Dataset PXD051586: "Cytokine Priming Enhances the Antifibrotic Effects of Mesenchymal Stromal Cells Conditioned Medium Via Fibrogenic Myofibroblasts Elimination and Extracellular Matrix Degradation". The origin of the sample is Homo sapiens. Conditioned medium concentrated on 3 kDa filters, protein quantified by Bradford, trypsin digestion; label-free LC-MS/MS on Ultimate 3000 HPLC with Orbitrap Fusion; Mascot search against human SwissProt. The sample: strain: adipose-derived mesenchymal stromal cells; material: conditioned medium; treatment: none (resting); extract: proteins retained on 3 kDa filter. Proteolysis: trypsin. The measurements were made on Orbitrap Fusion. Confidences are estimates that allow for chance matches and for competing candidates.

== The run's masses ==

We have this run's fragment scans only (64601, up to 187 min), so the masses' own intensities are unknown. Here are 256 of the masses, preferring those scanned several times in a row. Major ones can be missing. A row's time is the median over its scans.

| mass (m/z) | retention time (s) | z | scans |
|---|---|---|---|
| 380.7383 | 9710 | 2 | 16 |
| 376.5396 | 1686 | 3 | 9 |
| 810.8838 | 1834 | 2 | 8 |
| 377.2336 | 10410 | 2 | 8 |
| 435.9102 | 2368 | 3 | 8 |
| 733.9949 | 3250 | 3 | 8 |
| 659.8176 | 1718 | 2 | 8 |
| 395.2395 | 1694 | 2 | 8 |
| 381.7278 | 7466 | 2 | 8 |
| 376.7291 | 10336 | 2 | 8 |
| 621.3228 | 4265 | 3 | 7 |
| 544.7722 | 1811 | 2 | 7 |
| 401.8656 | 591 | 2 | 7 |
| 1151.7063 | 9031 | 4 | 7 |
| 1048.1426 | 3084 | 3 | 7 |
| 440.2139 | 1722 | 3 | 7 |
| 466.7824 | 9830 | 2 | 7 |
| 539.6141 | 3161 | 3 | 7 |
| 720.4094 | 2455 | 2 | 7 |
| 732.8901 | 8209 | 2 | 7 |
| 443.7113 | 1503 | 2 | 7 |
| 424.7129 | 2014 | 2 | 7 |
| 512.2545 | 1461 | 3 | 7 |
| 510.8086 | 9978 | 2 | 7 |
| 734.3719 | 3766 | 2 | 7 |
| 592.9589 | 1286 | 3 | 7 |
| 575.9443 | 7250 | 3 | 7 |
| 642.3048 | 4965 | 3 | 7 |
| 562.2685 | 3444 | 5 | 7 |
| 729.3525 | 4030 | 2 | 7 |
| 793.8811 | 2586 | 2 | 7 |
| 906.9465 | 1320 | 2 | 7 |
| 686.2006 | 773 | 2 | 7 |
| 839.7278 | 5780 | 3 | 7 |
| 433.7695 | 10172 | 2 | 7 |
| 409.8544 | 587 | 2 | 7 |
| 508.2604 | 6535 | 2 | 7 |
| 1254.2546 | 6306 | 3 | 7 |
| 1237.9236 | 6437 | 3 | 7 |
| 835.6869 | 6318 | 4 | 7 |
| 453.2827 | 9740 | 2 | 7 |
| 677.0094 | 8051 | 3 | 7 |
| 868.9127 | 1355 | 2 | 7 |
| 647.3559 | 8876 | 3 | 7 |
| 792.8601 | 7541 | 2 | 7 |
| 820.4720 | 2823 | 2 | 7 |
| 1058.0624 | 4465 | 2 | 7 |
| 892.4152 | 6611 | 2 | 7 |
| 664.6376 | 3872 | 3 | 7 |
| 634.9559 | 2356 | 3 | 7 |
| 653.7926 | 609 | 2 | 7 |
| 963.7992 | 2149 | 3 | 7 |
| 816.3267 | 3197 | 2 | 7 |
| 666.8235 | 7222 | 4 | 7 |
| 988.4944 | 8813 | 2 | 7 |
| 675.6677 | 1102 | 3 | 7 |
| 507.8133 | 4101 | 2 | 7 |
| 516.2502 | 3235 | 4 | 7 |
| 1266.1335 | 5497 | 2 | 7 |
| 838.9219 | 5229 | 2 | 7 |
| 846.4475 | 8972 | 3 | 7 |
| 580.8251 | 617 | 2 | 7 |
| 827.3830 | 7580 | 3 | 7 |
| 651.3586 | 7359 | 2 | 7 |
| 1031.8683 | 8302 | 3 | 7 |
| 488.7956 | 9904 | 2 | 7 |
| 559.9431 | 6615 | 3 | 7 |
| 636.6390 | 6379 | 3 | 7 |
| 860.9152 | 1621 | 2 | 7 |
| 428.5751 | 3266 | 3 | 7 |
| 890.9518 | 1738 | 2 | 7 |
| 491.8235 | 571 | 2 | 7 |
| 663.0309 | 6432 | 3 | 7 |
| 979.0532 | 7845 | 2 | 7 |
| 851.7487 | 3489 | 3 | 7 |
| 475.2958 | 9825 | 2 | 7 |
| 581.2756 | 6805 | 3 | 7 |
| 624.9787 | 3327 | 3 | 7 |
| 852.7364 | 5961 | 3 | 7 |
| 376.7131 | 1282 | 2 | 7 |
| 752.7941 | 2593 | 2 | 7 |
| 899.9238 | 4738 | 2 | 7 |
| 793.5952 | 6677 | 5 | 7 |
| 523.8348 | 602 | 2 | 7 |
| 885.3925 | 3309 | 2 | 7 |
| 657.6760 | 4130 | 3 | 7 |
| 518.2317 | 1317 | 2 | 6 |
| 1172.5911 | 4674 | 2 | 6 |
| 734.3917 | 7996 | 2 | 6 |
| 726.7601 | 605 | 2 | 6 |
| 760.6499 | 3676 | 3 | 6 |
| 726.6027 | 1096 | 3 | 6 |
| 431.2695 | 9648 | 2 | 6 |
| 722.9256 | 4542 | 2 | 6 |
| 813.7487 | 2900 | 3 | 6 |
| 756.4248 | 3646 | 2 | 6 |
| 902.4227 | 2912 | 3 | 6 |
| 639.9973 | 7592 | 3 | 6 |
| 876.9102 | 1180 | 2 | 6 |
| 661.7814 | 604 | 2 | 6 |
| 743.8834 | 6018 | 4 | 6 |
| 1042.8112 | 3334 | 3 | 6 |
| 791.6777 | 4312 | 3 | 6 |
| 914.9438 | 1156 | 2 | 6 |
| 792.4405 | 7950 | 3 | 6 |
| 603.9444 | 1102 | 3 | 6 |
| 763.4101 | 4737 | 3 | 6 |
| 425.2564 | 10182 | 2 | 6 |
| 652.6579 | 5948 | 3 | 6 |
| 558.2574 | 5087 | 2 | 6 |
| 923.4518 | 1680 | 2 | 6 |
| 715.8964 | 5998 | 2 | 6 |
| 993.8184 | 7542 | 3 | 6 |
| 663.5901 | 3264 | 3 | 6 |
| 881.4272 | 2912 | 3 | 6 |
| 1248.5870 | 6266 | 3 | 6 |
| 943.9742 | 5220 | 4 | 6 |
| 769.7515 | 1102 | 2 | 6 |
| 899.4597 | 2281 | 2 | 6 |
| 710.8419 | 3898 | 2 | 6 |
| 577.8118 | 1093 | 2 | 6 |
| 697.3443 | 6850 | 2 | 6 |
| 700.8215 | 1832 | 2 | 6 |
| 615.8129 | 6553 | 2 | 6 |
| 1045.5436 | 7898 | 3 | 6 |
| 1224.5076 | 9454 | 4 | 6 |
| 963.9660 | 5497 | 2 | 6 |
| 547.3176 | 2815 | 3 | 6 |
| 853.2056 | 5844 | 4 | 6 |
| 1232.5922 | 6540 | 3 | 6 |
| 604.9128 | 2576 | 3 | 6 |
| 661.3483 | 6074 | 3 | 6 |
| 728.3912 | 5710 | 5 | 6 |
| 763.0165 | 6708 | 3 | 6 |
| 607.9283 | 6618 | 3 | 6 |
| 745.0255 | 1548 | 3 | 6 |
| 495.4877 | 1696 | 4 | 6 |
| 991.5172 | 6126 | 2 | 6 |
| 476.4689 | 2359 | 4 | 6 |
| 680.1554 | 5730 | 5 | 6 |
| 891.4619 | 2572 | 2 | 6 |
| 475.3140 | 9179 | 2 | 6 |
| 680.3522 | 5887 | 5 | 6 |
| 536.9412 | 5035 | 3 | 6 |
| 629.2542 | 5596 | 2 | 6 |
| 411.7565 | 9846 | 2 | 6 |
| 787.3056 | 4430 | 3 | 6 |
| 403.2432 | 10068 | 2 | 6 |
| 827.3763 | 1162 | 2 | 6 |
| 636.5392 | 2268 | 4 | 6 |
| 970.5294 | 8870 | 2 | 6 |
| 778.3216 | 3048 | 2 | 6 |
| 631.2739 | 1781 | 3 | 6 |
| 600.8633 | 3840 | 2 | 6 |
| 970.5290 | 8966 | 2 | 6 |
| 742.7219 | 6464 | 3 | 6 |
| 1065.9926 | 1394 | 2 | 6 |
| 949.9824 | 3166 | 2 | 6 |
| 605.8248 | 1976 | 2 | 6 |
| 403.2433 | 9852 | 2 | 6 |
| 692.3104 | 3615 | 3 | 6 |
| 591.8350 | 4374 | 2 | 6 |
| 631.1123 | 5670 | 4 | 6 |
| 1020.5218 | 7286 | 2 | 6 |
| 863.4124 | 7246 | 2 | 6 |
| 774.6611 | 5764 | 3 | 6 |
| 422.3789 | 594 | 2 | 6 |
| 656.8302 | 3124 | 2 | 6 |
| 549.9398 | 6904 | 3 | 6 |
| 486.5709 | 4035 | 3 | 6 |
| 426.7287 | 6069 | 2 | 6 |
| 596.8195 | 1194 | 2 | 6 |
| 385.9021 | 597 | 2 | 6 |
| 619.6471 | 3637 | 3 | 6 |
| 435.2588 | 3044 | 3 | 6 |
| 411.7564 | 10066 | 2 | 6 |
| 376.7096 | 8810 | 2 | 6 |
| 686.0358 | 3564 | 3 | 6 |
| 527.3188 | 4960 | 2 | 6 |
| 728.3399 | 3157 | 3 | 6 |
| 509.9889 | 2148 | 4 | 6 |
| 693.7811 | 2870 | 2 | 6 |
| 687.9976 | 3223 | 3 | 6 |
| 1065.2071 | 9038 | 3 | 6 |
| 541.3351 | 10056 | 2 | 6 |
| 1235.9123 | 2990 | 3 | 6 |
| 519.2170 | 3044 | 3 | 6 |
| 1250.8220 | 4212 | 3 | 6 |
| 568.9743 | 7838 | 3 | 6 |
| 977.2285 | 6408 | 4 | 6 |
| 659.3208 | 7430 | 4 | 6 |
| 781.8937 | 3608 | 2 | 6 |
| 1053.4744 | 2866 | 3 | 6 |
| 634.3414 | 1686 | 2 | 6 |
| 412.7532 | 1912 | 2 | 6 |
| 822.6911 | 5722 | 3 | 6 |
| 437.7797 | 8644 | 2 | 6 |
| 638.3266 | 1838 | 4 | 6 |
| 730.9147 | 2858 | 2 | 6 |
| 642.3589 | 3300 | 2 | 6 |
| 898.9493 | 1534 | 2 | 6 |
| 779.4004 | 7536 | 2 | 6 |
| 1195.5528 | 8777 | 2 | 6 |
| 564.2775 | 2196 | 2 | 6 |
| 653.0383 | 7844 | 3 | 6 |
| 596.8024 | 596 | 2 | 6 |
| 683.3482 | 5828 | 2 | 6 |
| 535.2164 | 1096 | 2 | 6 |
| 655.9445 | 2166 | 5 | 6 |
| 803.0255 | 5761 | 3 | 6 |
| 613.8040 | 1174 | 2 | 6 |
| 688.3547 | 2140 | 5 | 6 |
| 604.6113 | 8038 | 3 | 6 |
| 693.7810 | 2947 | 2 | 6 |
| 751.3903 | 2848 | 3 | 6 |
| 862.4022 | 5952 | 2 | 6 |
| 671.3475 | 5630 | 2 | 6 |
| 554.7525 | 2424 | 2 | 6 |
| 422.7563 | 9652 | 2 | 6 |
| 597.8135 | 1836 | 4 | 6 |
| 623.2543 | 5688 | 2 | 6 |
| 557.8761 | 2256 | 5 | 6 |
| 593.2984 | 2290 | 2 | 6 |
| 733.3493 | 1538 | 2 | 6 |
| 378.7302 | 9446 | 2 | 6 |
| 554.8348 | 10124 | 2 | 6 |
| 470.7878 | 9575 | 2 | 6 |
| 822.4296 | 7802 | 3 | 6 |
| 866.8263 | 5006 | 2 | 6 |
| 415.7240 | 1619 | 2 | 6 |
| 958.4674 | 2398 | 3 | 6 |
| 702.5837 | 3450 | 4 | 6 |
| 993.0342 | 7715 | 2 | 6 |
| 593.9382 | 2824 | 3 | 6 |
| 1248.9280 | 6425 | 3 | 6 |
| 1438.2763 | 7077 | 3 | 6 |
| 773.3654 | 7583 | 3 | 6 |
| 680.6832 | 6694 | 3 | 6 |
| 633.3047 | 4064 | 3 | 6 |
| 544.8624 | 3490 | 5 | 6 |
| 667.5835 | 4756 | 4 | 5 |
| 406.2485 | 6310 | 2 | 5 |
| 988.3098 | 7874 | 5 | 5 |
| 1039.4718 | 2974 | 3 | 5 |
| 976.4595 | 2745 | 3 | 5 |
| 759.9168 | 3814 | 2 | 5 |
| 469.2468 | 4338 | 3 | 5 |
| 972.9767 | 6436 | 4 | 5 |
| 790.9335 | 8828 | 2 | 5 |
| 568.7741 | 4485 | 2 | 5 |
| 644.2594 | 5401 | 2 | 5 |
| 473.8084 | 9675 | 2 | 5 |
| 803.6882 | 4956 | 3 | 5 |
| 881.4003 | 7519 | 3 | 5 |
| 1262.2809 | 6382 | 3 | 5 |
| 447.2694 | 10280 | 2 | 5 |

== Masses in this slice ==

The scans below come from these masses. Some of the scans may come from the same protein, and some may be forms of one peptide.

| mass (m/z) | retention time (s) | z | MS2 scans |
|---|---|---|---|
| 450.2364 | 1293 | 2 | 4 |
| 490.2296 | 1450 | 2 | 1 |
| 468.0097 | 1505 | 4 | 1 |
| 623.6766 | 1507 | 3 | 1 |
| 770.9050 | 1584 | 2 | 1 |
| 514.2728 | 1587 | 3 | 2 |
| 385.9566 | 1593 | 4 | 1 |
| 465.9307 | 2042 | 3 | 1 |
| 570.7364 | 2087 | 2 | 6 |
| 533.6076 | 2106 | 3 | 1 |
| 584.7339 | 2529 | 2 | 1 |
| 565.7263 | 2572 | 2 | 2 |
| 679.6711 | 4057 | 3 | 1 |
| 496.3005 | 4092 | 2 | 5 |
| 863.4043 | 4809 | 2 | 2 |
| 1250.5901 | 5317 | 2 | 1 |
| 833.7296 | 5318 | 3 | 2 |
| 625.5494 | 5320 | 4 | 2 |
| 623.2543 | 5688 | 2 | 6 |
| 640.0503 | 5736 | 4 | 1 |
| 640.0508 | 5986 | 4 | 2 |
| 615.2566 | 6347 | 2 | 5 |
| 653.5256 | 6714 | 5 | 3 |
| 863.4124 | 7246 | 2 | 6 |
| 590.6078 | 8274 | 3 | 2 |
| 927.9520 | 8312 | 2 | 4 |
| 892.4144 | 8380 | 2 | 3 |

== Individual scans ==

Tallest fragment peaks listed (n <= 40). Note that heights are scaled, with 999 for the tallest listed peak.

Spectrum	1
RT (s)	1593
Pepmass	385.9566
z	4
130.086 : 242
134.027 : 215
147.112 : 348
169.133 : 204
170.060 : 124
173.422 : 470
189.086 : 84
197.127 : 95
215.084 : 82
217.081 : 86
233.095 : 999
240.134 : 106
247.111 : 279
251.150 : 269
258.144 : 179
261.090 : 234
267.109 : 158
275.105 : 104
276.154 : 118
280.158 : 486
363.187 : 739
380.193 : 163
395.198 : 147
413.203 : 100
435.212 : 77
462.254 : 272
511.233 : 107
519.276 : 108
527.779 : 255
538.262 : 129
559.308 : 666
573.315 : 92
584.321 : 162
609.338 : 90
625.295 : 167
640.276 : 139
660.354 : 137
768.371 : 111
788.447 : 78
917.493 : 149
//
Identified fragments:
y1-NH3	130.086
y1	147.112
internal PV-CO	169.133
internal SE-CO	189.086
internal PV	197.127
internal SE	217.081
internal C(cm)V-CO	233.095
a2	247.111
internal LH	251.150
y2-H2O	258.144
internal C(cm)V	261.090
internal HE	267.109
b2	275.105
y2	276.154
y5++	280.158
y3	363.187
internal LHE	380.193
internal PVSE	413.203
y4	462.254
internal C(cm)VLH	511.233
y9++	527.779
y5	559.308
y10++	584.321
y6	660.354
y7	788.447
y8	917.493
Rank 1: LC(cm)VLHEKTPVSEK - confident

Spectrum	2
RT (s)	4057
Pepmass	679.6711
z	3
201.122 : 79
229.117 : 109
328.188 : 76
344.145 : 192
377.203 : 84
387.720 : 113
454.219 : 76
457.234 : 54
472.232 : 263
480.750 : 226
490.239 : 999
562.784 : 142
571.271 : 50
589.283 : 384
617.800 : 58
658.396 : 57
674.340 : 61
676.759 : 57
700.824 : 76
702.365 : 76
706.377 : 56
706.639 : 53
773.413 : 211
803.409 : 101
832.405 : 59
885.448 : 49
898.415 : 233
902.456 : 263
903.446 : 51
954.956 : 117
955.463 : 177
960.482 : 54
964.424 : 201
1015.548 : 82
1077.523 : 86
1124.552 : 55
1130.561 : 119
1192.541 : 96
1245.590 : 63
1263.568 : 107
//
Identified fragments:
internal DI-CO	201.122
internal DI	229.117
y3	377.203
b6++	387.720
b8-NH3++	472.232
b8++	480.750
y5-H2O	571.271
y5	589.283
b10++	617.800
y12++	700.824
y6	702.365
y7	803.409
y15++	898.415
y16++	954.956
y16++ isotope	955.463
b8	960.482
y8	964.424
y9	1077.523
y10	1192.541
y11	1263.568
Rank 1: KLFTFHADIC(cm)TLPDTEK - confident

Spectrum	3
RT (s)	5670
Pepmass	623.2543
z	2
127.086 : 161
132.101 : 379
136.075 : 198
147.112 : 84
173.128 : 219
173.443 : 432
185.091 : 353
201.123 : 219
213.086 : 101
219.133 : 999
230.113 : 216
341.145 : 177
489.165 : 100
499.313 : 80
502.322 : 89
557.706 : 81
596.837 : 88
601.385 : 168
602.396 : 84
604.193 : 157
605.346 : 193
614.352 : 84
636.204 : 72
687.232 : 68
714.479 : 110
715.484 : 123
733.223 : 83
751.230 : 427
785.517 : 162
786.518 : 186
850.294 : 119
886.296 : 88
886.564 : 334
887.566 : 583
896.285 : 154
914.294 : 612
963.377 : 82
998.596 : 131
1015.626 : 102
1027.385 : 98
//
Identified fragments:
y1	132.101
immonium Y	136.075
y2-H2O	201.123
y2	219.133
internal PC(cm)TE	489.165
internal PC(cm)TED	604.193
b5	636.204
b6-CH4SO	687.232
b6-H2O	733.223
b6	751.230
b7-CH4SO	850.294
a7	886.296
b7-H2O	896.285
b7	914.294
b8-CH4SO	963.377
b8	1027.385
Rank 1: M(ox)PC(cm)TEDYLSL - probable or MP(ox)C(cm)TEDYLSL - unlikely

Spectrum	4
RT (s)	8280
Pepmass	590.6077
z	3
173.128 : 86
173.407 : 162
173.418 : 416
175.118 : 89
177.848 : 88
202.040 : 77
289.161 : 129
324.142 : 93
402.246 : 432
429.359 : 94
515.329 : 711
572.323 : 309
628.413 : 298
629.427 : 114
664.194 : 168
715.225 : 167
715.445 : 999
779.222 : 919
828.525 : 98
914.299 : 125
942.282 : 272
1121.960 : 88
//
Identified fragments:
y1	175.118
y2	289.161
y3	402.246
y4	515.329
y5	628.413
b5	664.194
b6-CH4SO	715.225
y6	715.445
b6	779.222
y7	828.525
b7	942.282
Rank 1: (fo)-M(ox)PC(cm)TEDYLSLILNR - possible or M(ox)PC(cm)T(fo)EDYLSLILNR - unlikely or (fo)-MP(ox)C(cm)TEDYLSLILNR - unlikely

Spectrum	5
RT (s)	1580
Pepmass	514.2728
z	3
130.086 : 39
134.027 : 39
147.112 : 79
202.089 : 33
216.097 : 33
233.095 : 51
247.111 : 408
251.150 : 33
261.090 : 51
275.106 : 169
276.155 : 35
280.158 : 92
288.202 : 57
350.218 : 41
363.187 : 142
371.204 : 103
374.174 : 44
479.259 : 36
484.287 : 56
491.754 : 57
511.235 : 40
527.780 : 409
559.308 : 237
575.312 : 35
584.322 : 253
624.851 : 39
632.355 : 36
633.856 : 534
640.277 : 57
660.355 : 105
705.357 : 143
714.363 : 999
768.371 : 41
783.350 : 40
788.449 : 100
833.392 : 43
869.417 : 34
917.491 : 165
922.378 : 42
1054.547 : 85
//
Same neutral mass as scan 1, at another charge and at about the same time. The peaks in common include that scan's y3, y5, y5++, y6, y7, y8, y9++ and y10++.
Identified fragments:
y1-NH3	130.086
y1	147.112
internal C(cm)V-CO	233.095
a2	247.111
internal LH	251.150
internal C(cm)V	261.090
b2	275.106
y2	276.155
y5++	280.158
internal VLH	350.218
y3	363.187
b3	374.174
internal VLHE	479.259
b8++	491.754
internal C(cm)VLH	511.235
y9++	527.780
y5	559.308
y10-H2O++	575.312
y10++	584.322
y11-H2O++	624.851
y11++	633.856
y6	660.355
y12-H2O++	705.357
y12++	714.363
y7	788.449
y8	917.491
y9	1054.547
Rank 1: LC(cm)VLHEKTPVSEK - confident

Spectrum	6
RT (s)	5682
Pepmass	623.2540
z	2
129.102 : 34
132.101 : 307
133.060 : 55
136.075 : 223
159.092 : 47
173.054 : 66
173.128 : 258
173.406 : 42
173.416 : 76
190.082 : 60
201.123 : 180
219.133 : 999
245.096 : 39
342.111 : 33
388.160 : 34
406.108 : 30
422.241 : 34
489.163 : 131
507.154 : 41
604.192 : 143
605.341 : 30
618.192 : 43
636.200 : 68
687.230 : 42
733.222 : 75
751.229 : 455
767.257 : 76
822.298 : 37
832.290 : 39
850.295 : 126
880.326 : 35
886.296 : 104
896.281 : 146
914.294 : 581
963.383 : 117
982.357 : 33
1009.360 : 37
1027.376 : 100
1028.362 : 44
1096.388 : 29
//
The same precursor as scan 3 and at about the same time. The peaks in common include scan 3's b5, b6, b7, b8, y1 and y2.
Identified fragments:
y1	132.101
immonium Y	136.075
y2-H2O	201.123
y2	219.133
b2	245.096
b3-CH4SO	342.111
b3	406.108
internal PC(cm)TE	489.163
b4	507.154
internal PC(cm)TED	604.192
b5-H2O	618.192
b5	636.200
b6-CH4SO	687.230
b6-H2O	733.222
b6	751.229
internal PC(cm)TEDY	767.257
b7-CH4SO	850.295
a7	886.296
b7-H2O	896.281
b7	914.294
b8-CH4SO	963.383
b8-H2O	1009.360
b8	1027.376
b9-H2O	1096.388
Rank 1: M(ox)PC(cm)TEDYLSL - probable or MP(ox)C(cm)TEDYLSL - unlikely

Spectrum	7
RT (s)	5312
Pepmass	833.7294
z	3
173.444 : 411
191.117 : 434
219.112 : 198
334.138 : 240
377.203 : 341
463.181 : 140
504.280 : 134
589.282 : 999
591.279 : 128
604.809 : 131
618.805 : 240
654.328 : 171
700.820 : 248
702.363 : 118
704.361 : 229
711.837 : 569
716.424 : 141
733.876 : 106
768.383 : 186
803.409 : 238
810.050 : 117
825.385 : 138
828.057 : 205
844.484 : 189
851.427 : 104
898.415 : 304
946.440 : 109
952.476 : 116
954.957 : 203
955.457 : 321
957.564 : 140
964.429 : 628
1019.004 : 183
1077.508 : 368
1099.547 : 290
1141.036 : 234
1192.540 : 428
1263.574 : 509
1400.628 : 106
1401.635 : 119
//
Relative to scan 2, the neutral mass is about 462.17 Da heavier. The peaks in common include that scan's y7, y8, y9, y10, y11, y12++, y15++ and y16++. Shifted by that mass, divided by the ion's charge: scan 2's b6++ to 618.805 (b10++ here), b8++ to 711.837 (b12++ here).
Identified fragments:
a2	191.117
b2	219.112
b3	334.138
y3	377.203
b4	463.181
y5	589.282
b5	591.279
b10++	618.805
b11++	654.328
y12++	700.820
y6	702.363
b6	704.361
b12++	711.837
b13++	768.383
y7	803.409
y20+++	810.050
precursor-NH3+++	828.057
b7	851.427
y15++	898.415
y16-NH3++	946.440
b8	952.476
y16++	954.957
y16++ isotope	955.457
y8	964.429
y17++	1019.004
y9	1077.508
b9	1099.547
y19++	1141.036
y10	1192.540
y11	1263.574
y12	1400.628
y12 isotope	1401.635
Rank 1: AFDEKLFTFHADIC(cm)TLPDTEK - confident

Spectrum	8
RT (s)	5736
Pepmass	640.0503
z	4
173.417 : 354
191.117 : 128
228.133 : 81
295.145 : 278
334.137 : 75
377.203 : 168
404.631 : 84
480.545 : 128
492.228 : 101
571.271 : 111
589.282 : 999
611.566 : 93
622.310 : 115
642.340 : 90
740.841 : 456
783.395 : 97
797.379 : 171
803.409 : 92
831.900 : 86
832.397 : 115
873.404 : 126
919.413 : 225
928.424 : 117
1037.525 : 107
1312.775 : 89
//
Identified fragments:
a2	191.117
y5++	295.145
b3	334.137
y3	377.203
y4	492.228
y5-H2O	571.271
y5	589.282
b12++	740.841
b13++	797.379
y7	803.409
b15-H2O++	919.413
b15++	928.424
Rank 1: AFDEK(cm)LFTFHADIC(cm)TLPDTEK - unlikely

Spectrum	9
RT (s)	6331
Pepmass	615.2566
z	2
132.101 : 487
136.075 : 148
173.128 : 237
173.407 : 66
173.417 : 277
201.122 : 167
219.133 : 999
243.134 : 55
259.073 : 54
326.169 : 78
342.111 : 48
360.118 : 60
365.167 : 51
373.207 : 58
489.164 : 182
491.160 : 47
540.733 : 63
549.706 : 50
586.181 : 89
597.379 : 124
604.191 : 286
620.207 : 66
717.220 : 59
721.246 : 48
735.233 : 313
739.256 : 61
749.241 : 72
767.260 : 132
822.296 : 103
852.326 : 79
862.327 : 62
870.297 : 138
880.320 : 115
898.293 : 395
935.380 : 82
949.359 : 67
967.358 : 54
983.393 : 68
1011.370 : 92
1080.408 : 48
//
Compared with scan 6, the neutral mass is about 15.99 Da lighter. Shared peaks include that scan's y1 and y2. Shifted by that mass: that scan's b4 to 491.160, b5 to 620.207, b6 to 735.233, b7 to 898.293, b8 to 1011.370.
Identified fragments:
y1	132.101
immonium Y	136.075
y2-H2O	201.122
y2	219.133
internal PC(cm)	259.073
internal PC(cm)T-H2O	342.111
internal PC(cm)T	360.118
internal PC(cm)TE	489.164
b4	491.160
internal PC(cm)TED	604.191
b5	620.207
b6-H2O	717.220
b6	735.233
a7	870.297
b7	898.293
y8-H2O	983.393
b8	1011.370
b9-H2O	1080.408
Rank 1: MPC(cm)TEDYLSL - confident

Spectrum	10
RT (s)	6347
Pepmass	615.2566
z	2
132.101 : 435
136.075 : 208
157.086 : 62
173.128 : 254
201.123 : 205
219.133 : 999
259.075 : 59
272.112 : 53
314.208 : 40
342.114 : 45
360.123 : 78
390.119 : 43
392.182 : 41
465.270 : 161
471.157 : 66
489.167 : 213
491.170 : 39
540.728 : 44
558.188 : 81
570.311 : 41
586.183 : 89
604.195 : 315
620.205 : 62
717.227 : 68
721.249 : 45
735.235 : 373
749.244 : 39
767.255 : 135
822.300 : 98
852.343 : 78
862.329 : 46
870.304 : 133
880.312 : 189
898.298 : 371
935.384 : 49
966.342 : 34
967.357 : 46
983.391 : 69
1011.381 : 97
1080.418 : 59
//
Same precursor as scan 9 and at about the same time. The peaks in common include that scan's b4, b5, b6, b7, b8, y1 and y2.
Identified fragments:
y1	132.101
immonium Y	136.075
y2-H2O	201.123
y2	219.133
internal PC(cm)	259.075
y3-H2O	314.208
internal PC(cm)T-H2O	342.114
internal PC(cm)T	360.123
b3	390.119
internal DYL	392.182
internal PC(cm)TE	489.167
b4	491.170
internal PC(cm)TED	604.195
b5	620.205
b6-H2O	717.227
b6	735.235
internal PC(cm)TEDY	767.255
a7	870.304
b7	898.298
y8-H2O	983.391
b8	1011.381
b9-H2O	1080.418
Rank 1: MPC(cm)TEDYLSL - confident

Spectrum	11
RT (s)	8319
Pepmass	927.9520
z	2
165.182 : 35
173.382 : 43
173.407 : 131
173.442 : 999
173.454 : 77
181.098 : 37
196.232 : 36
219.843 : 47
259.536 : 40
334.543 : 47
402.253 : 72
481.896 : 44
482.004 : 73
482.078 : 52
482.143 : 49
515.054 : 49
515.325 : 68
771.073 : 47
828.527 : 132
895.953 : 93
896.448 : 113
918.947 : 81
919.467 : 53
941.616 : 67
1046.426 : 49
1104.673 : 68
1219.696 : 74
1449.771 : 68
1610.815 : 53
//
Identified fragments:
b2-CH4SO	181.098
y3	402.253
y4	515.325
y7	828.527
precursor-CH4SO++	895.953
precursor-CH4SO++ isotope	896.448
precursor-H2O++	918.947
y8	941.616
y9	1104.673
y10	1219.696
y12	1449.771
y13	1610.815
Rank 1: M(ox)PC(cm)TEDYLSLILNRL - likely or MP(ox)C(cm)TEDYLSLILNRL - unlikely

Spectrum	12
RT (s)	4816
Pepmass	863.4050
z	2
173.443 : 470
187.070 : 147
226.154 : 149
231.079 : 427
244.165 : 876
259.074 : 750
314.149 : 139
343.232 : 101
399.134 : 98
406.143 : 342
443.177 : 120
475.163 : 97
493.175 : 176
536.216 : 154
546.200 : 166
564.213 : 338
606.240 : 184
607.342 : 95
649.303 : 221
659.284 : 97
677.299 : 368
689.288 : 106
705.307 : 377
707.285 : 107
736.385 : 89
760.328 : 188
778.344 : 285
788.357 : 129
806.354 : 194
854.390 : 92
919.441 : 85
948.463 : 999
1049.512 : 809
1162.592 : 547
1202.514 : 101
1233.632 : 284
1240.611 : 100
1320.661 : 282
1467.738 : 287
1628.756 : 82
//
Identified fragments:
y2-H2O	226.154
a2	231.079
y2	244.165
b2	259.074
y3	343.232
b3	406.143
internal TPDE	443.177
b4-H2O	475.163
b4	493.175
a5	536.216
b5-H2O	546.200
b5	564.213
internal PDETY	606.240
y5	607.342
a6	649.303
b6-H2O	659.284
b6	677.299
internal PDETYV	705.307
y6	736.385
b7-H2O	760.328
b7	778.344
y14-NH3++	806.354
precursor-H2O++	854.390
y8	948.463
y9	1049.512
y10	1162.592
b11-H2O	1202.514
y11	1233.632
y12	1320.661
y13	1467.738
y14	1628.756
Rank 1: PC(cm)FSALTPDETYVPK - confident

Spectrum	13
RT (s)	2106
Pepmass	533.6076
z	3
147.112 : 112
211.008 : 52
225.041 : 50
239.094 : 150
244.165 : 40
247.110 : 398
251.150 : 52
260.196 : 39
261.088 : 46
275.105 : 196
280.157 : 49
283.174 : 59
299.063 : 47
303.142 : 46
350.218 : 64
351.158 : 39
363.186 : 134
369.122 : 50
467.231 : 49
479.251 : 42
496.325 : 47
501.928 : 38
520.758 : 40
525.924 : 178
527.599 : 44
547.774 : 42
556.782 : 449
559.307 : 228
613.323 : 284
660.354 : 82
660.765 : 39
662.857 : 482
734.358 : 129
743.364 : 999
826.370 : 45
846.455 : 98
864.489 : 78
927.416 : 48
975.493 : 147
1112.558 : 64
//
Relative to scan 1, this peptide measures about 58.00 Da heavier. Recurring here: scan 1's b2, y1, y3, y5, y5++ and y6. Moved by the same mass, divided by the ion's charge: that scan's y7 to 846.455, y8 to 975.493, y9++ to 556.782, y10++ to 613.323.
Identified fragments:
y1	147.112
a2	247.110
internal LH	251.150
internal C(cm)V	261.088
b2	275.105
y5++	280.157
internal VLH	350.218
y3	363.186
y8-H2O++	479.251
b8++	520.758
precursor-H2O+++	527.599
y9-H2O++	547.774
y9++	556.782
y5	559.307
y10++	613.323
y6	660.354
y11++	662.857
y12-H2O++	734.358
y12++	743.364
y7	846.455
y8	975.493
y9	1112.558
Rank 1: LC(cm)VLHEK(cm)TPVSEK - likely

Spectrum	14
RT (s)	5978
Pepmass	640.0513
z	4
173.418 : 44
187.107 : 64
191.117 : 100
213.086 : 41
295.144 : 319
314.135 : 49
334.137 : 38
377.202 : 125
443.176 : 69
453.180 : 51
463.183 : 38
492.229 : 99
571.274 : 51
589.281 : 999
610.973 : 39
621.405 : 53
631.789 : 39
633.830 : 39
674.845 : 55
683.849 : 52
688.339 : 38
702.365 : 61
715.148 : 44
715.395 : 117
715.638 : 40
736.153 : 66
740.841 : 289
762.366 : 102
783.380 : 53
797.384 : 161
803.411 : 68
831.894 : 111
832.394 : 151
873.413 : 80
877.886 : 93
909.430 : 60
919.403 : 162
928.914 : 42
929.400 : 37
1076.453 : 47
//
Relative to scan 7, the neutral mass is about 58.01 Da heavier. Shared peaks include that scan's b3, b4, y3, y5, y6 and y7. Moved by the same mass, divided by the ion's charge: scan 7's b6 to 762.366, b7 to 909.430, b12++ to 740.841, b13++ to 797.384.
Identified fragments:
a2	191.117
internal PD	213.086
y5++	295.144
internal PDT	314.135
b3	334.137
y3	377.202
internal PDTE	443.176
b4	463.183
y4	492.229
y5-H2O	571.274
y5	589.281
y6	702.365
b12++	740.841
b6	762.366
b13++	797.384
y7	803.411
b14++	877.886
b7	909.430
b15-H2O++	919.403
Rank 1: AFDEK(cm)LFTFHADIC(cm)TLPDTEK - likely

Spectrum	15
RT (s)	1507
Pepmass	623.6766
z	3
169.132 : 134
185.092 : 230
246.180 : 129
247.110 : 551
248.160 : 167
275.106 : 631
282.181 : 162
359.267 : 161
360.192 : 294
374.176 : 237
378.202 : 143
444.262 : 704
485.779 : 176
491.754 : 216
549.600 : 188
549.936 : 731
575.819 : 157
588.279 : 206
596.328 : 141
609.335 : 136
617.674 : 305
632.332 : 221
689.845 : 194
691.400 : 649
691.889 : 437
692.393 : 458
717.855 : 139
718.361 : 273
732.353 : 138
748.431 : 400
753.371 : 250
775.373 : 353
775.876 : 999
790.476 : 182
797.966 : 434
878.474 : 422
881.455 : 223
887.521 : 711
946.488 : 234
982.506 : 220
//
Against scan 1, this peptide measures about 328.21 Da heavier. Shared peaks include that scan's b2. Moved by the same mass, divided by the ion's charge: that scan's y3 to 691.400 (y6 here), y4 to 790.476 (y7 here), y5 to 887.521 (y8 here), y5++ to 444.262 (y8++ here), y9++ to 691.889 (y12++ here).
Identified fragments:
a2	247.110
y2	248.160
b2	275.106
b3	374.176
y8++	444.262
y9-H2O++	485.779
b8++	491.754
precursor-H2O+++	617.674
y6	691.400
y12++	691.889
y12++ isotope	692.393
y13++	748.431
b6	753.371
y7	790.476
y14++	797.966
y15++	878.474
b7	881.455
y8	887.521
b8	982.506
Rank 1: LC(cm)VLHEKTPVSEKVTK - confident

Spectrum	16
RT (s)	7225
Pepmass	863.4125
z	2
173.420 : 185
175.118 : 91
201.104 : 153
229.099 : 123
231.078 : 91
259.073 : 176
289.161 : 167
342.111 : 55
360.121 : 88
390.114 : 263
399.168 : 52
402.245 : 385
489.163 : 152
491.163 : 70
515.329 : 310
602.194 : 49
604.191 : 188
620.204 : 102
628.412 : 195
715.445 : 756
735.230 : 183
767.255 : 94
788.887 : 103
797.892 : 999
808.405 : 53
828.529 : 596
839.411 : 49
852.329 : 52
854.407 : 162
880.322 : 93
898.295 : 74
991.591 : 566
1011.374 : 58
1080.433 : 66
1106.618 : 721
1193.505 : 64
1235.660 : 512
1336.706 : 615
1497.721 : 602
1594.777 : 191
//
Compared with scan 9, the neutral mass is about 496.31 Da heavier. The peaks in common include scan 9's b4, b5, b6, b7 and b8. Shifted by that mass: scan 9's y1 to 628.412 (y5 here), y2 to 715.445 (y6 here).
Identified fragments:
y1	175.118
a2	201.104
b2	229.099
internal PC(cm)-CO	231.078
internal PC(cm)	259.073
y2	289.161
internal PC(cm)T-H2O	342.111
internal PC(cm)T	360.121
b3	390.114
y3	402.245
internal PC(cm)TE	489.163
b4	491.163
y4	515.329
b5-H2O	602.194
internal PC(cm)TED	604.191
b5	620.204
y5	628.412
y6	715.445
b6	735.230
internal PC(cm)TEDY	767.255
y13-H2O++	788.887
y13++	797.892
y7	828.529
precursor-H2O++	854.407
b7	898.295
y8	991.591
b8	1011.374
y9	1106.618
y10	1235.660
y11	1336.706
y12	1497.721
y13	1594.777
Rank 1: MPC(cm)TEDYLSLILNR - confident

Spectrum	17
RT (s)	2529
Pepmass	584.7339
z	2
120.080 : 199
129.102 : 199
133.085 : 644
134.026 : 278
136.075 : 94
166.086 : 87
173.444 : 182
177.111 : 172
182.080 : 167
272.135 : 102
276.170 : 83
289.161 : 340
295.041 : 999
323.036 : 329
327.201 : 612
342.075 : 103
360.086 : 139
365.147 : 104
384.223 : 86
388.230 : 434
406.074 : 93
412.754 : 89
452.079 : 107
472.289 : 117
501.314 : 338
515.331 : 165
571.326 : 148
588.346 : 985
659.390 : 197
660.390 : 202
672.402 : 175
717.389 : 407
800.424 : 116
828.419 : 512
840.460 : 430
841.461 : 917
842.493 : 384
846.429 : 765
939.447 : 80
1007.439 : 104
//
Identified fragments:
a1	134.026
y2-NH3	272.135
y2	289.161
a2	295.041
b2	323.036
internal LVN	327.201
y3	388.230
b3	452.079
y4	501.314
y5	588.346
y6	717.389
y7-H2O	828.419
y7	846.429
y8	1007.439
Rank 1: C(cm)C(cm)T(fo)ESLVNR - probable

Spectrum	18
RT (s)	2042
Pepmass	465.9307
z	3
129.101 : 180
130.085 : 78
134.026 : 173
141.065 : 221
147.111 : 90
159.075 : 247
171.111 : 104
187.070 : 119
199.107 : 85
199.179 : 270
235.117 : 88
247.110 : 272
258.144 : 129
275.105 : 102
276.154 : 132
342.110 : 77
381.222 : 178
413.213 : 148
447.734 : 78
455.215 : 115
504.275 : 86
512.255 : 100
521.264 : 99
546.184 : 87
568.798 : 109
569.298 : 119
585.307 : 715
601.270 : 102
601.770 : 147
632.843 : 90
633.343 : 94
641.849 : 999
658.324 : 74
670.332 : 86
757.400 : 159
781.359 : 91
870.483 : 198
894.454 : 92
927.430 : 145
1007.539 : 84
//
Identified fragments:
y1-H2O	129.101
y1-NH3	130.085
y1	147.111
a2	199.179
internal LC(cm)-CO	247.110
y2-H2O	258.144
internal LC(cm)	275.105
y2	276.154
y3	413.213
y9++	585.307
y10-H2O++	632.843
y10-NH3++	633.343
y10++	641.849
b7	870.483
Rank 1: ILNRLC(cm)VLHEK - confident

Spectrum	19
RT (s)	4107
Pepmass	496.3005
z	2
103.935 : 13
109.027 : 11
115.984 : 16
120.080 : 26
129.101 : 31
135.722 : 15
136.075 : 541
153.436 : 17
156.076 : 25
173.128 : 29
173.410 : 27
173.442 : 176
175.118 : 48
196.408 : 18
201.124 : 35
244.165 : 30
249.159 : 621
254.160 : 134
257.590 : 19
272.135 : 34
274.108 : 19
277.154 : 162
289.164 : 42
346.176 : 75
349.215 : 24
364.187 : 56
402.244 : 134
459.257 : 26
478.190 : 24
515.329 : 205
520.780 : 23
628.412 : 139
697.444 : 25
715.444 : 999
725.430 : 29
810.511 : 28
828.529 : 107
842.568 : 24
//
Relative to scan 16, this peptide measures about 734.22 Da lighter. Recurring here: that scan's y1, y2, y3, y4, y5, y6 and y7. Moved by the same mass: scan 16's b8 to 277.154 (b2 here).
Identified fragments:
immonium Y	136.075
internal LS-CO	173.128
y1	175.118
internal LS	201.124
a2	249.159
y2-NH3	272.135
b2	277.154
y2	289.164
b3-H2O	346.176
b3	364.187
y3	402.244
b4-H2O	459.257
y4	515.329
y5	628.412
y6	715.444
y7-H2O	810.511
y7	828.529
Rank 1: YLSLILNR - confident

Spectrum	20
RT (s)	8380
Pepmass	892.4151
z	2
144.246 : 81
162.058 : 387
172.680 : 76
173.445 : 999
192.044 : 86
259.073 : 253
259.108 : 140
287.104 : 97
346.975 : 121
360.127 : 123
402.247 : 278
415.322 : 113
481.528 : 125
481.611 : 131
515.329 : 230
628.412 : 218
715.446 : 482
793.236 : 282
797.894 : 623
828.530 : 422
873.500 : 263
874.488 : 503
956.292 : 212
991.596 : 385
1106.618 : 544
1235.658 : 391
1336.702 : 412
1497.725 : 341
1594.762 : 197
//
Compared with scan 16, this peptide measures about 58.01 Da heavier. The peaks in common include scan 16's y7, y8, y9, y10, y11, y12, y13 and y13++. Moved by the same mass: that scan's b2 to 287.104, b6 to 793.236, b7 to 956.292.
Identified fragments:
a1	162.058
internal PC(cm)	259.073
a2	259.108
b2	287.104
y3	402.247
y4	515.329
y5	628.412
y6	715.446
b6	793.236
y13++	797.894
y7	828.530
b7	956.292
y8	991.596
y9	1106.618
y10	1235.658
y11	1336.702
y12	1497.725
y13	1594.762
Rank 1: (ac)-M(ox)PC(cm)TEDYLSLILNR - probable

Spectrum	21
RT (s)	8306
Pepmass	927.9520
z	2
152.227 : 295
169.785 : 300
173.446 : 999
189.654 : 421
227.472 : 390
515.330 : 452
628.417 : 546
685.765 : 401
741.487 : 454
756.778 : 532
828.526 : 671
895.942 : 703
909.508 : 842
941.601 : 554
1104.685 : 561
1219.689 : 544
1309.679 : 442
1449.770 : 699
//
Identified fragments:
y4	515.330
y5	628.417
y6	741.487
y7	828.526
precursor-CH4SO++	895.942
y8	941.601
y9	1104.685
y10	1219.689
y12	1449.770
Rank 1: M(ox)PC(cm)TEDYLSLILNRL - likely or MP(ox)C(cm)TEDYLSLILNRL - unlikely

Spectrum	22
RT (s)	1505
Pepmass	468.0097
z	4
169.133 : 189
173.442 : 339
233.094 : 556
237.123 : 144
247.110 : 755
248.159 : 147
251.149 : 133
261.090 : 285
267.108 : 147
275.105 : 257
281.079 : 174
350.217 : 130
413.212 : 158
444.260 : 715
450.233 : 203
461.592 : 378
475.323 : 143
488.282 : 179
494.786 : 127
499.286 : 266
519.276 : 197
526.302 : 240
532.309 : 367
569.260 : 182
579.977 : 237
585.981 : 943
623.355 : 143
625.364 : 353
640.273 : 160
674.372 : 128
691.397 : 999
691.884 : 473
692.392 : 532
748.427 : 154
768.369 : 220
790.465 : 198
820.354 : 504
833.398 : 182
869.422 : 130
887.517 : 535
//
The same neutral mass as scan 15, in a different charge state and at about the same time. Recurring here: scan 15's b2, y2, y6, y7, y8, y8++, y12++ and y13++.
Identified fragments:
internal C(cm)V-CO	233.094
a2	247.110
y2	248.159
internal LH	251.149
internal C(cm)V	261.090
internal HE	267.108
b2	275.105
internal VLH	350.217
y8++	444.260
y12+++	461.592
y4	475.323
y9++	494.786
y13+++	499.286
y14+++	532.309
y15+++	585.981
y11++	623.355
y6-NH3	674.372
y6	691.397
y12++	691.884
y12++ isotope	692.392
y13++	748.427
y7	790.465
y8	887.517
Rank 1: LC(cm)VLHEKTPVSEKVTK - confident

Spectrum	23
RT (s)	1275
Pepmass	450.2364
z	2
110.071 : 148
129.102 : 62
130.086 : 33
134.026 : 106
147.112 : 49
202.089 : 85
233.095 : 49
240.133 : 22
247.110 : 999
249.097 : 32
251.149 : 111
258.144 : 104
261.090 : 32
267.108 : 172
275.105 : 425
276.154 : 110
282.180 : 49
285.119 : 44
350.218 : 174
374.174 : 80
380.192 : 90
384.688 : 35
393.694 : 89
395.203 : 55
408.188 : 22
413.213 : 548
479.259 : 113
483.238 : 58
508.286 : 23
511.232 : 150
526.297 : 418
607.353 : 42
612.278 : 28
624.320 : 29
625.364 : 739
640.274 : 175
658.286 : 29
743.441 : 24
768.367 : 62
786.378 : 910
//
Against scan 18, this peptide measures about 496.31 Da lighter. Shared peaks include that scan's y1, y2 and y3. Shifted by that mass, divided by the ion's charge: that scan's b7 to 374.174 (b3 here), y10++ to 393.694 (y6++ here).
Identified fragments:
immonium H	110.071
y1-H2O	129.102
y1-NH3	130.086
y1	147.112
internal C(cm)V-CO	233.095
a2	247.110
internal HE-H2O	249.097
internal LH	251.149
y2-H2O	258.144
internal C(cm)V	261.090
internal HE	267.108
b2	275.105
y2	276.154
internal VLH	350.218
b3	374.174
internal LHE	380.192
y6-H2O++	384.688
y6++	393.694
y3-H2O	395.203
y3	413.213
internal VLHE	479.259
y4-H2O	508.286
internal C(cm)VLH	511.232
y4	526.297
y5-H2O	607.353
b5	624.320
y5	625.364
y6-H2O	768.367
y6	786.378
Rank 1: LC(cm)VLHEK - confident

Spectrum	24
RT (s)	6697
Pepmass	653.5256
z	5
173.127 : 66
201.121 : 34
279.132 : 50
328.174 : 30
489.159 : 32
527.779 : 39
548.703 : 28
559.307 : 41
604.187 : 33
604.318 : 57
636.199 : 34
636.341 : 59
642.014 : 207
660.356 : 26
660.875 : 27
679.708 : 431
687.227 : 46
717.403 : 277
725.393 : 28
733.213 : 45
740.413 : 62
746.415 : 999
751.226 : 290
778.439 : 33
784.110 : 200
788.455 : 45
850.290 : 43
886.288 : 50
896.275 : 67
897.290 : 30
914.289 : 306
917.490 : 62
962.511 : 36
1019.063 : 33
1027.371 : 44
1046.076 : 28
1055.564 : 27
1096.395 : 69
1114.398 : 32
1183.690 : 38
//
Compared with scan 3, this peptide measures about 2018.10 Da heavier. Recurring here: scan 3's b5, b6, b7 and b8.
Identified fragments:
internal LS-CO	173.127
internal LS	201.121
y9++	527.779
y5	559.307
internal PC(cm)TED	604.187
y15+++	604.318
b5	636.199
y16+++	642.014
y6	660.356
y17+++	679.708
b6-CH4SO	687.227
y18+++	717.403
b6-H2O	733.213
y19+++	746.415
b6	751.226
y20+++	784.110
y7	788.455
b7-CH4SO	850.290
a7	886.288
b7-H2O	896.275
b7	914.289
y8	917.490
y16++	962.511
y17++	1019.063
b8	1027.371
b9-H2O	1096.395
b9	1114.398
Rank 1: M(ox)PC(cm)TEDYLSLILNRLC(cm)VLHEKTPVSEK - confident

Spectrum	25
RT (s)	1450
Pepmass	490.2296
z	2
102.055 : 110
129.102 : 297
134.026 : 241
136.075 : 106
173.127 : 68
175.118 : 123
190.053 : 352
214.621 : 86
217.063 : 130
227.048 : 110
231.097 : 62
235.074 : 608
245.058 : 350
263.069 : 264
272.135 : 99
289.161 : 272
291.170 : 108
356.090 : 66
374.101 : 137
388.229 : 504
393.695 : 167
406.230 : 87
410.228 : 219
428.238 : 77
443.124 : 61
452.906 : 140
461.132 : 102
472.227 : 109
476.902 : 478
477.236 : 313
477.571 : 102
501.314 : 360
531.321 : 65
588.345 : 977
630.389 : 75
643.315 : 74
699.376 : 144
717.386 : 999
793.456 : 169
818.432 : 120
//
Relative to scan 17, this peptide measures about 189.01 Da lighter. The peaks in common include scan 17's y2, y3, y4, y5 and y6. Moved by the same mass: scan 17's b3 to 263.069 (b2 here), y8 to 818.432 (y7 here).
Identified fragments:
immonium E	102.055
a1	134.026
y1	175.118
internal TE	231.097
a2	235.074
b2-H2O	245.058
b2	263.069
y2-NH3	272.135
y2	289.161
b3-H2O	374.101
y3	388.229
b4-H2O	461.132
y4	501.314
y5	588.345
y6-H2O	699.376
y6	717.386
y7	818.432
Rank 1: C(cm)TESLVNR - confident

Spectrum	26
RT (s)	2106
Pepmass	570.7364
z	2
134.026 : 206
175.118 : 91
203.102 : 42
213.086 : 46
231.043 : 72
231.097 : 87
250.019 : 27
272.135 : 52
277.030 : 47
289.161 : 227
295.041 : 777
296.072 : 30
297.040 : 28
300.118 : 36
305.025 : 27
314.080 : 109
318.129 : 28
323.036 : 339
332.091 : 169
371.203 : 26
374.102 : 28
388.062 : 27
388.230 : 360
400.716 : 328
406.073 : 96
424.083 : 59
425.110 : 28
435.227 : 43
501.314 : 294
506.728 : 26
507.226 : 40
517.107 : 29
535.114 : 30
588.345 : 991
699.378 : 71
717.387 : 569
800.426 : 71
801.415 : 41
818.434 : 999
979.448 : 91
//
Against scan 17, this peptide measures about 27.99 Da lighter. Shared peaks include scan 17's b2, y2, y3, y4, y5 and y6. Moved by the same mass: scan 17's b3 to 424.083, y7 to 818.434, y8 to 979.448.
Identified fragments:
a1	134.026
y1	175.118
internal TE-CO	203.102
internal TE-H2O	213.086
internal TE	231.097
y2-NH3	272.135
y2	289.161
a2	295.041
internal TES-H2O	300.118
b2-H2O	305.025
internal TES	318.129
b2	323.036
y3-NH3	371.203
y3	388.230
y7-H2O++	400.716
b3-H2O	406.073
b3	424.083
y4	501.314
b4-H2O	535.114
y5	588.345
y6-H2O	699.378
y6	717.387
y7-H2O	800.426
y7-NH3	801.415
y7	818.434
y8	979.448
Rank 1: C(cm)C(cm)TESLVNR - confident

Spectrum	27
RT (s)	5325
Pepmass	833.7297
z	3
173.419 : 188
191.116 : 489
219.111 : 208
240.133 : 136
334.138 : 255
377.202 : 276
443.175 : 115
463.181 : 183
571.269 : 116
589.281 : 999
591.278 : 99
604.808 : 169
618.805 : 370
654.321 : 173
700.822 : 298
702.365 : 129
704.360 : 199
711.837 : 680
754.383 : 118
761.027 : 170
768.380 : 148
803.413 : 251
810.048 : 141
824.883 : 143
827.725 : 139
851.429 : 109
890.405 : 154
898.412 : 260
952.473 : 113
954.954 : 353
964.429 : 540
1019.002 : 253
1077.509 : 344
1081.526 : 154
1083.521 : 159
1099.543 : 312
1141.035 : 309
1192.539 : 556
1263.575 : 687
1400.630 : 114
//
The same precursor as scan 7 and at about the same time. The peaks in common include scan 7's y11, y12, y12++, y15++, y16++, y17++, y19++ and y20+++.
Identified fragments:
a2	191.116
b2	219.111
b3	334.138
y3	377.202
internal PDTE	443.175
b4	463.181
y5-H2O	571.269
y5	589.281
b5	591.278
b10++	618.805
b11++	654.321
y12++	700.822
y6	702.365
b6	704.360
b12++	711.837
y19+++	761.027
b13++	768.380
y7	803.413
y20+++	810.048
y14++	824.883
precursor-H2O+++	827.725
b7	851.429
b15-H2O++	890.405
y15++	898.412
b8	952.473
y16++	954.954
y8	964.429
y17++	1019.002
y9	1077.509
b9-H2O	1081.526
y18++	1083.521
b9	1099.543
y19++	1141.035
y10	1192.539
y11	1263.575
y12	1400.630
Rank 1: AFDEKLFTFHADIC(cm)TLPDTEK - confident

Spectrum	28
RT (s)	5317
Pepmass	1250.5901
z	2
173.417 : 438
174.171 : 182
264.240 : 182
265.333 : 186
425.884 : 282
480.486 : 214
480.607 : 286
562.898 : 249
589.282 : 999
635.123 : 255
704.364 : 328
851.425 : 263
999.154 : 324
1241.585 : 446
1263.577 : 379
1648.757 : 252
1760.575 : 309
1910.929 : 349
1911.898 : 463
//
Identified fragments:
y5	589.282
b6	704.364
b7	851.425
precursor-NH3++	1241.585
y11	1263.577
y14	1648.757
b16	1910.929
Rank 1: AFDEKLFTFHADIC(cm)TLPDTEK as its M+1 isotope - possible

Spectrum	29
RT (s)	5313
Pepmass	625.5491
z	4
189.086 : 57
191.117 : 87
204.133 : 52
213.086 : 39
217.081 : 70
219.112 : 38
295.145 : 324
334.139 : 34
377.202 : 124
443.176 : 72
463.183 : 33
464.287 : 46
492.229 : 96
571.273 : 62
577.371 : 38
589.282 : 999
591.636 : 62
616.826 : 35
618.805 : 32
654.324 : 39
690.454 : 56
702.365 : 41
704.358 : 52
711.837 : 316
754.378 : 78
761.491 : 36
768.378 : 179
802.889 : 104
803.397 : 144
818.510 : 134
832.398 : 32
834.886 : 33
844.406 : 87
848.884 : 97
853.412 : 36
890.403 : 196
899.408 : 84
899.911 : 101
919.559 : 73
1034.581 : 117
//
The same neutral mass as scan 27, in a different charge state and at about the same time. Shared peaks include scan 27's b6, b10++, b11++, b12++, b13++, y3, y5 and y6.
Identified fragments:
a2	191.117
internal PD	213.086
b2	219.112
y5++	295.145
b3	334.139
y3	377.202
internal PDTE	443.176
b4	463.183
y4	492.229
y5-H2O	571.273
y5	589.282
b10++	618.805
b11++	654.324
y6	702.365
b6	704.358
b12++	711.837
b13++	768.378
b14++	848.884
b15-H2O++	890.403
b15++	899.408
b15++ isotope	899.911
Rank 1: AFDEKLFTFHADIC(cm)TLPDTEK - confident
Likely also present: DTDTGALLFIGK/2 at m/z 625.83, with y2 204.133, b2 217.081, y4 464.287, y5 577.371, y6 690.454, y7 761.491, y8 818.510, y9 919.559, y10 1034.581

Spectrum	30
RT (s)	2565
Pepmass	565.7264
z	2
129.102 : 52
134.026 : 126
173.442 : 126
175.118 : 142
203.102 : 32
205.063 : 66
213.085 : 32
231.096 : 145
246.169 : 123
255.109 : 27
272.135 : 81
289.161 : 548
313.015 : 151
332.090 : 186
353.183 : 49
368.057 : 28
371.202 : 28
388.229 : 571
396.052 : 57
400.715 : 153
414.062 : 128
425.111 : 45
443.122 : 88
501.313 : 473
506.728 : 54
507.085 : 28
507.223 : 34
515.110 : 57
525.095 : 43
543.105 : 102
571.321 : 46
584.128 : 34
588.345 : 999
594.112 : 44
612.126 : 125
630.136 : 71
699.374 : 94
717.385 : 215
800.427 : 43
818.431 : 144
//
Relative to scan 26, this peptide measures about 10.02 Da lighter. Recurring here: that scan's y1, y2, y3, y4, y5, y6 and y7. Shifted by that mass: scan 26's b2 to 313.015, b3 to 414.062.
Identified fragments:
y1	175.118
internal TE-CO	203.102
internal TE-H2O	213.085
internal TE	231.096
y2-NH3	272.135
y2	289.161
b2	313.015
y3-NH3	371.202
y3	388.229
b3-H2O	396.052
y7-H2O++	400.715
b3	414.062
y4	501.313
a4	515.110
b4-H2O	525.095
b4	543.105
y5-NH3	571.321
y5	588.345
b5-H2O	612.126
b5	630.136
y6-H2O	699.374
y6	717.385
y7-H2O	800.427
y7	818.431
Rank 1: C(triox)C(cm)TESLVNR - probable

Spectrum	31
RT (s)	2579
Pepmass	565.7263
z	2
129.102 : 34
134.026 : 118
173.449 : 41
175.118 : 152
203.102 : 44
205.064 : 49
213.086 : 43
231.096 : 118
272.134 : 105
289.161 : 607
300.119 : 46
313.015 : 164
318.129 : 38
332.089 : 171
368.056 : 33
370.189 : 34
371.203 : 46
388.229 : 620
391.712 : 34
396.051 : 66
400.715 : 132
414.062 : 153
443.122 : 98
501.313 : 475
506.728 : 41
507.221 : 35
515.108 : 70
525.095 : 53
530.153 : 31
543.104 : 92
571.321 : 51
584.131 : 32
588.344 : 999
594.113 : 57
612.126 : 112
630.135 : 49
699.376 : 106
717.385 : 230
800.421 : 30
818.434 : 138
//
The same precursor as scan 30 and at about the same time. Shared peaks include that scan's b5, y1, y2, y3, y4, y5, y6 and y7.
Identified fragments:
y1	175.118
internal TE-CO	203.102
internal TE-H2O	213.086
internal TE	231.096
y2-NH3	272.134
y2	289.161
internal TES-H2O	300.119
b2	313.015
internal TES	318.129
y3-NH3	371.203
y3	388.229
b3-H2O	396.051
y7-H2O++	400.715
b3	414.062
y4	501.313
a4	515.108
b4-H2O	525.095
b4	543.104
y5-NH3	571.321
y5	588.344
b5-H2O	612.126
b5	630.135
y6-H2O	699.376
y6	717.385
y7-H2O	800.421
y7	818.434
Rank 1: C(triox)C(cm)TESLVNR - probable

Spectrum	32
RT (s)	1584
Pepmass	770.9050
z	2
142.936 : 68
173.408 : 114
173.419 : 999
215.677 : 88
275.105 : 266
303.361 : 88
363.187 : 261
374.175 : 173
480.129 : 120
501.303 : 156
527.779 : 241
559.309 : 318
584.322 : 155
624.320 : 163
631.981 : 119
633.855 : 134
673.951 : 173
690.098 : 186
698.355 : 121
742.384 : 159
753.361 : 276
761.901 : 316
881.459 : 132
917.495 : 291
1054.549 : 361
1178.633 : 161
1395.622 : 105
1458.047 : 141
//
The same neutral mass as scan 5, at another charge and at about the same time. The peaks in common include scan 5's b3, y3, y5, y8, y9, y9++, y10++ and y11++.
Identified fragments:
b2	275.105
y3	363.187
b3	374.175
y9++	527.779
y5	559.309
y10++	584.322
b5	624.320
y11++	633.855
b6	753.361
precursor-H2O++	761.901
b7	881.459
y8	917.495
y9	1054.549
b10	1178.633
Rank 1: LC(cm)VLHEKTPVSEK - confident

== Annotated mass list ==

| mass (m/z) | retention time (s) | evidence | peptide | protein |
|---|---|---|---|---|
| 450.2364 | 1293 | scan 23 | LC(cm)VLHEK | ALB of Bos taurus, a contaminant |
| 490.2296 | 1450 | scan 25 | C(cm)TESLVNR | ALB of Bos taurus, a contaminant |
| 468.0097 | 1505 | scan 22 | LC(cm)VLHEKTPVSEKVTK | ALB of Bos taurus, a contaminant |
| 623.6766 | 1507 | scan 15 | LC(cm)VLHEKTPVSEKVTK | ALB of Bos taurus, a contaminant |
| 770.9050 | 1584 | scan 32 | LC(cm)VLHEKTPVSEK | ALB of Bos taurus, a contaminant |
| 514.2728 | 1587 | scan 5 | LC(cm)VLHEKTPVSEK | ALB of Bos taurus, a contaminant |
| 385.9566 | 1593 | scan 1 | LC(cm)VLHEKTPVSEK | ALB of Bos taurus, a contaminant |
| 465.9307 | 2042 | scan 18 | ILNRLC(cm)VLHEK | ALB of Bos taurus, a contaminant |
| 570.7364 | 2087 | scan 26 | C(cm)C(cm)TESLVNR | ALB of Bos taurus, a contaminant |
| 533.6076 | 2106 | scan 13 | LC(cm)VLHEK(cm)TPVSEK (uncertain) | ALB of Bos taurus, a contaminant, if the peptide is right |
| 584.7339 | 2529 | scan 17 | C(cm)C(cm)T(fo)ESLVNR | ALB of Bos taurus, a contaminant |
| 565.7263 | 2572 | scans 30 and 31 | C(triox)C(cm)TESLVNR | ALB of Bos taurus, a contaminant |
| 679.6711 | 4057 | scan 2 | KLFTFHADIC(cm)TLPDTEK | ALB of Bos taurus, a contaminant |
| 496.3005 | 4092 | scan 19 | YLSLILNR | ALB of Bos taurus, a contaminant |
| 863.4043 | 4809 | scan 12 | PC(cm)FSALTPDETYVPK | ALB of Bos taurus, a contaminant |
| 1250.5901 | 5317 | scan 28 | AFDEKLFTFHADIC(cm)TLPDTEK as its M+1 isotope (uncertain) | ALB of Bos taurus, a contaminant, if the peptide is right |
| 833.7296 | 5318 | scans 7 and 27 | AFDEKLFTFHADIC(cm)TLPDTEK | ALB of Bos taurus, a contaminant |
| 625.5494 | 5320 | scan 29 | AFDEKLFTFHADIC(cm)TLPDTEK | ALB of Bos taurus, a contaminant |
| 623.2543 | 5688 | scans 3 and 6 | M(ox)PC(cm)TEDYLSL (site uncertain) | ALB of Bos taurus, a contaminant |
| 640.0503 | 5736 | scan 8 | AFDEK(cm)LFTFHADIC(cm)TLPDTEK (only a guess) | ALB of Bos taurus, a contaminant, if the peptide is right |
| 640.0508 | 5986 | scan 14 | AFDEK(cm)LFTFHADIC(cm)TLPDTEK (uncertain) | ALB of Bos taurus, a contaminant, if the peptide is right |
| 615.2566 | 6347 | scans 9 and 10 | MPC(cm)TEDYLSL | ALB of Bos taurus, a contaminant |
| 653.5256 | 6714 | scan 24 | M(ox)PC(cm)TEDYLSLILNRLC(cm)VLHEKTPVSEK | ALB of Bos taurus, a contaminant |
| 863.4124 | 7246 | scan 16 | MPC(cm)TEDYLSLILNR | ALB of Bos taurus, a contaminant |
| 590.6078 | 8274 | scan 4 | (fo)-M(ox)PC(cm)TEDYLSLILNR (site uncertain) | ALB of Bos taurus, a contaminant |
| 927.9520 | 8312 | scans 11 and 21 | M(ox)PC(cm)TEDYLSLILNRL (site uncertain) | ALB of Bos taurus, a contaminant |
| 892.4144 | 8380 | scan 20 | (ac)-M(ox)PC(cm)TEDYLSLILNR | ALB of Bos taurus, a contaminant |

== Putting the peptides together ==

- Scans 1, 2, 3, 4, 5, 6, 7, 9, 10, 11, 12, 15, 16, 17, 18, 19, 20, 21, 22, 23, 24, 25, 26, 27, 29, 30, 31 and 32: 14 peptides of Albumin (ALB, P02769, Bos taurus), a common contaminant. These scans cover residues 469-507 and 509-544 of its 607 residues. Scans 8, 13, 14 and 28 may belong here too.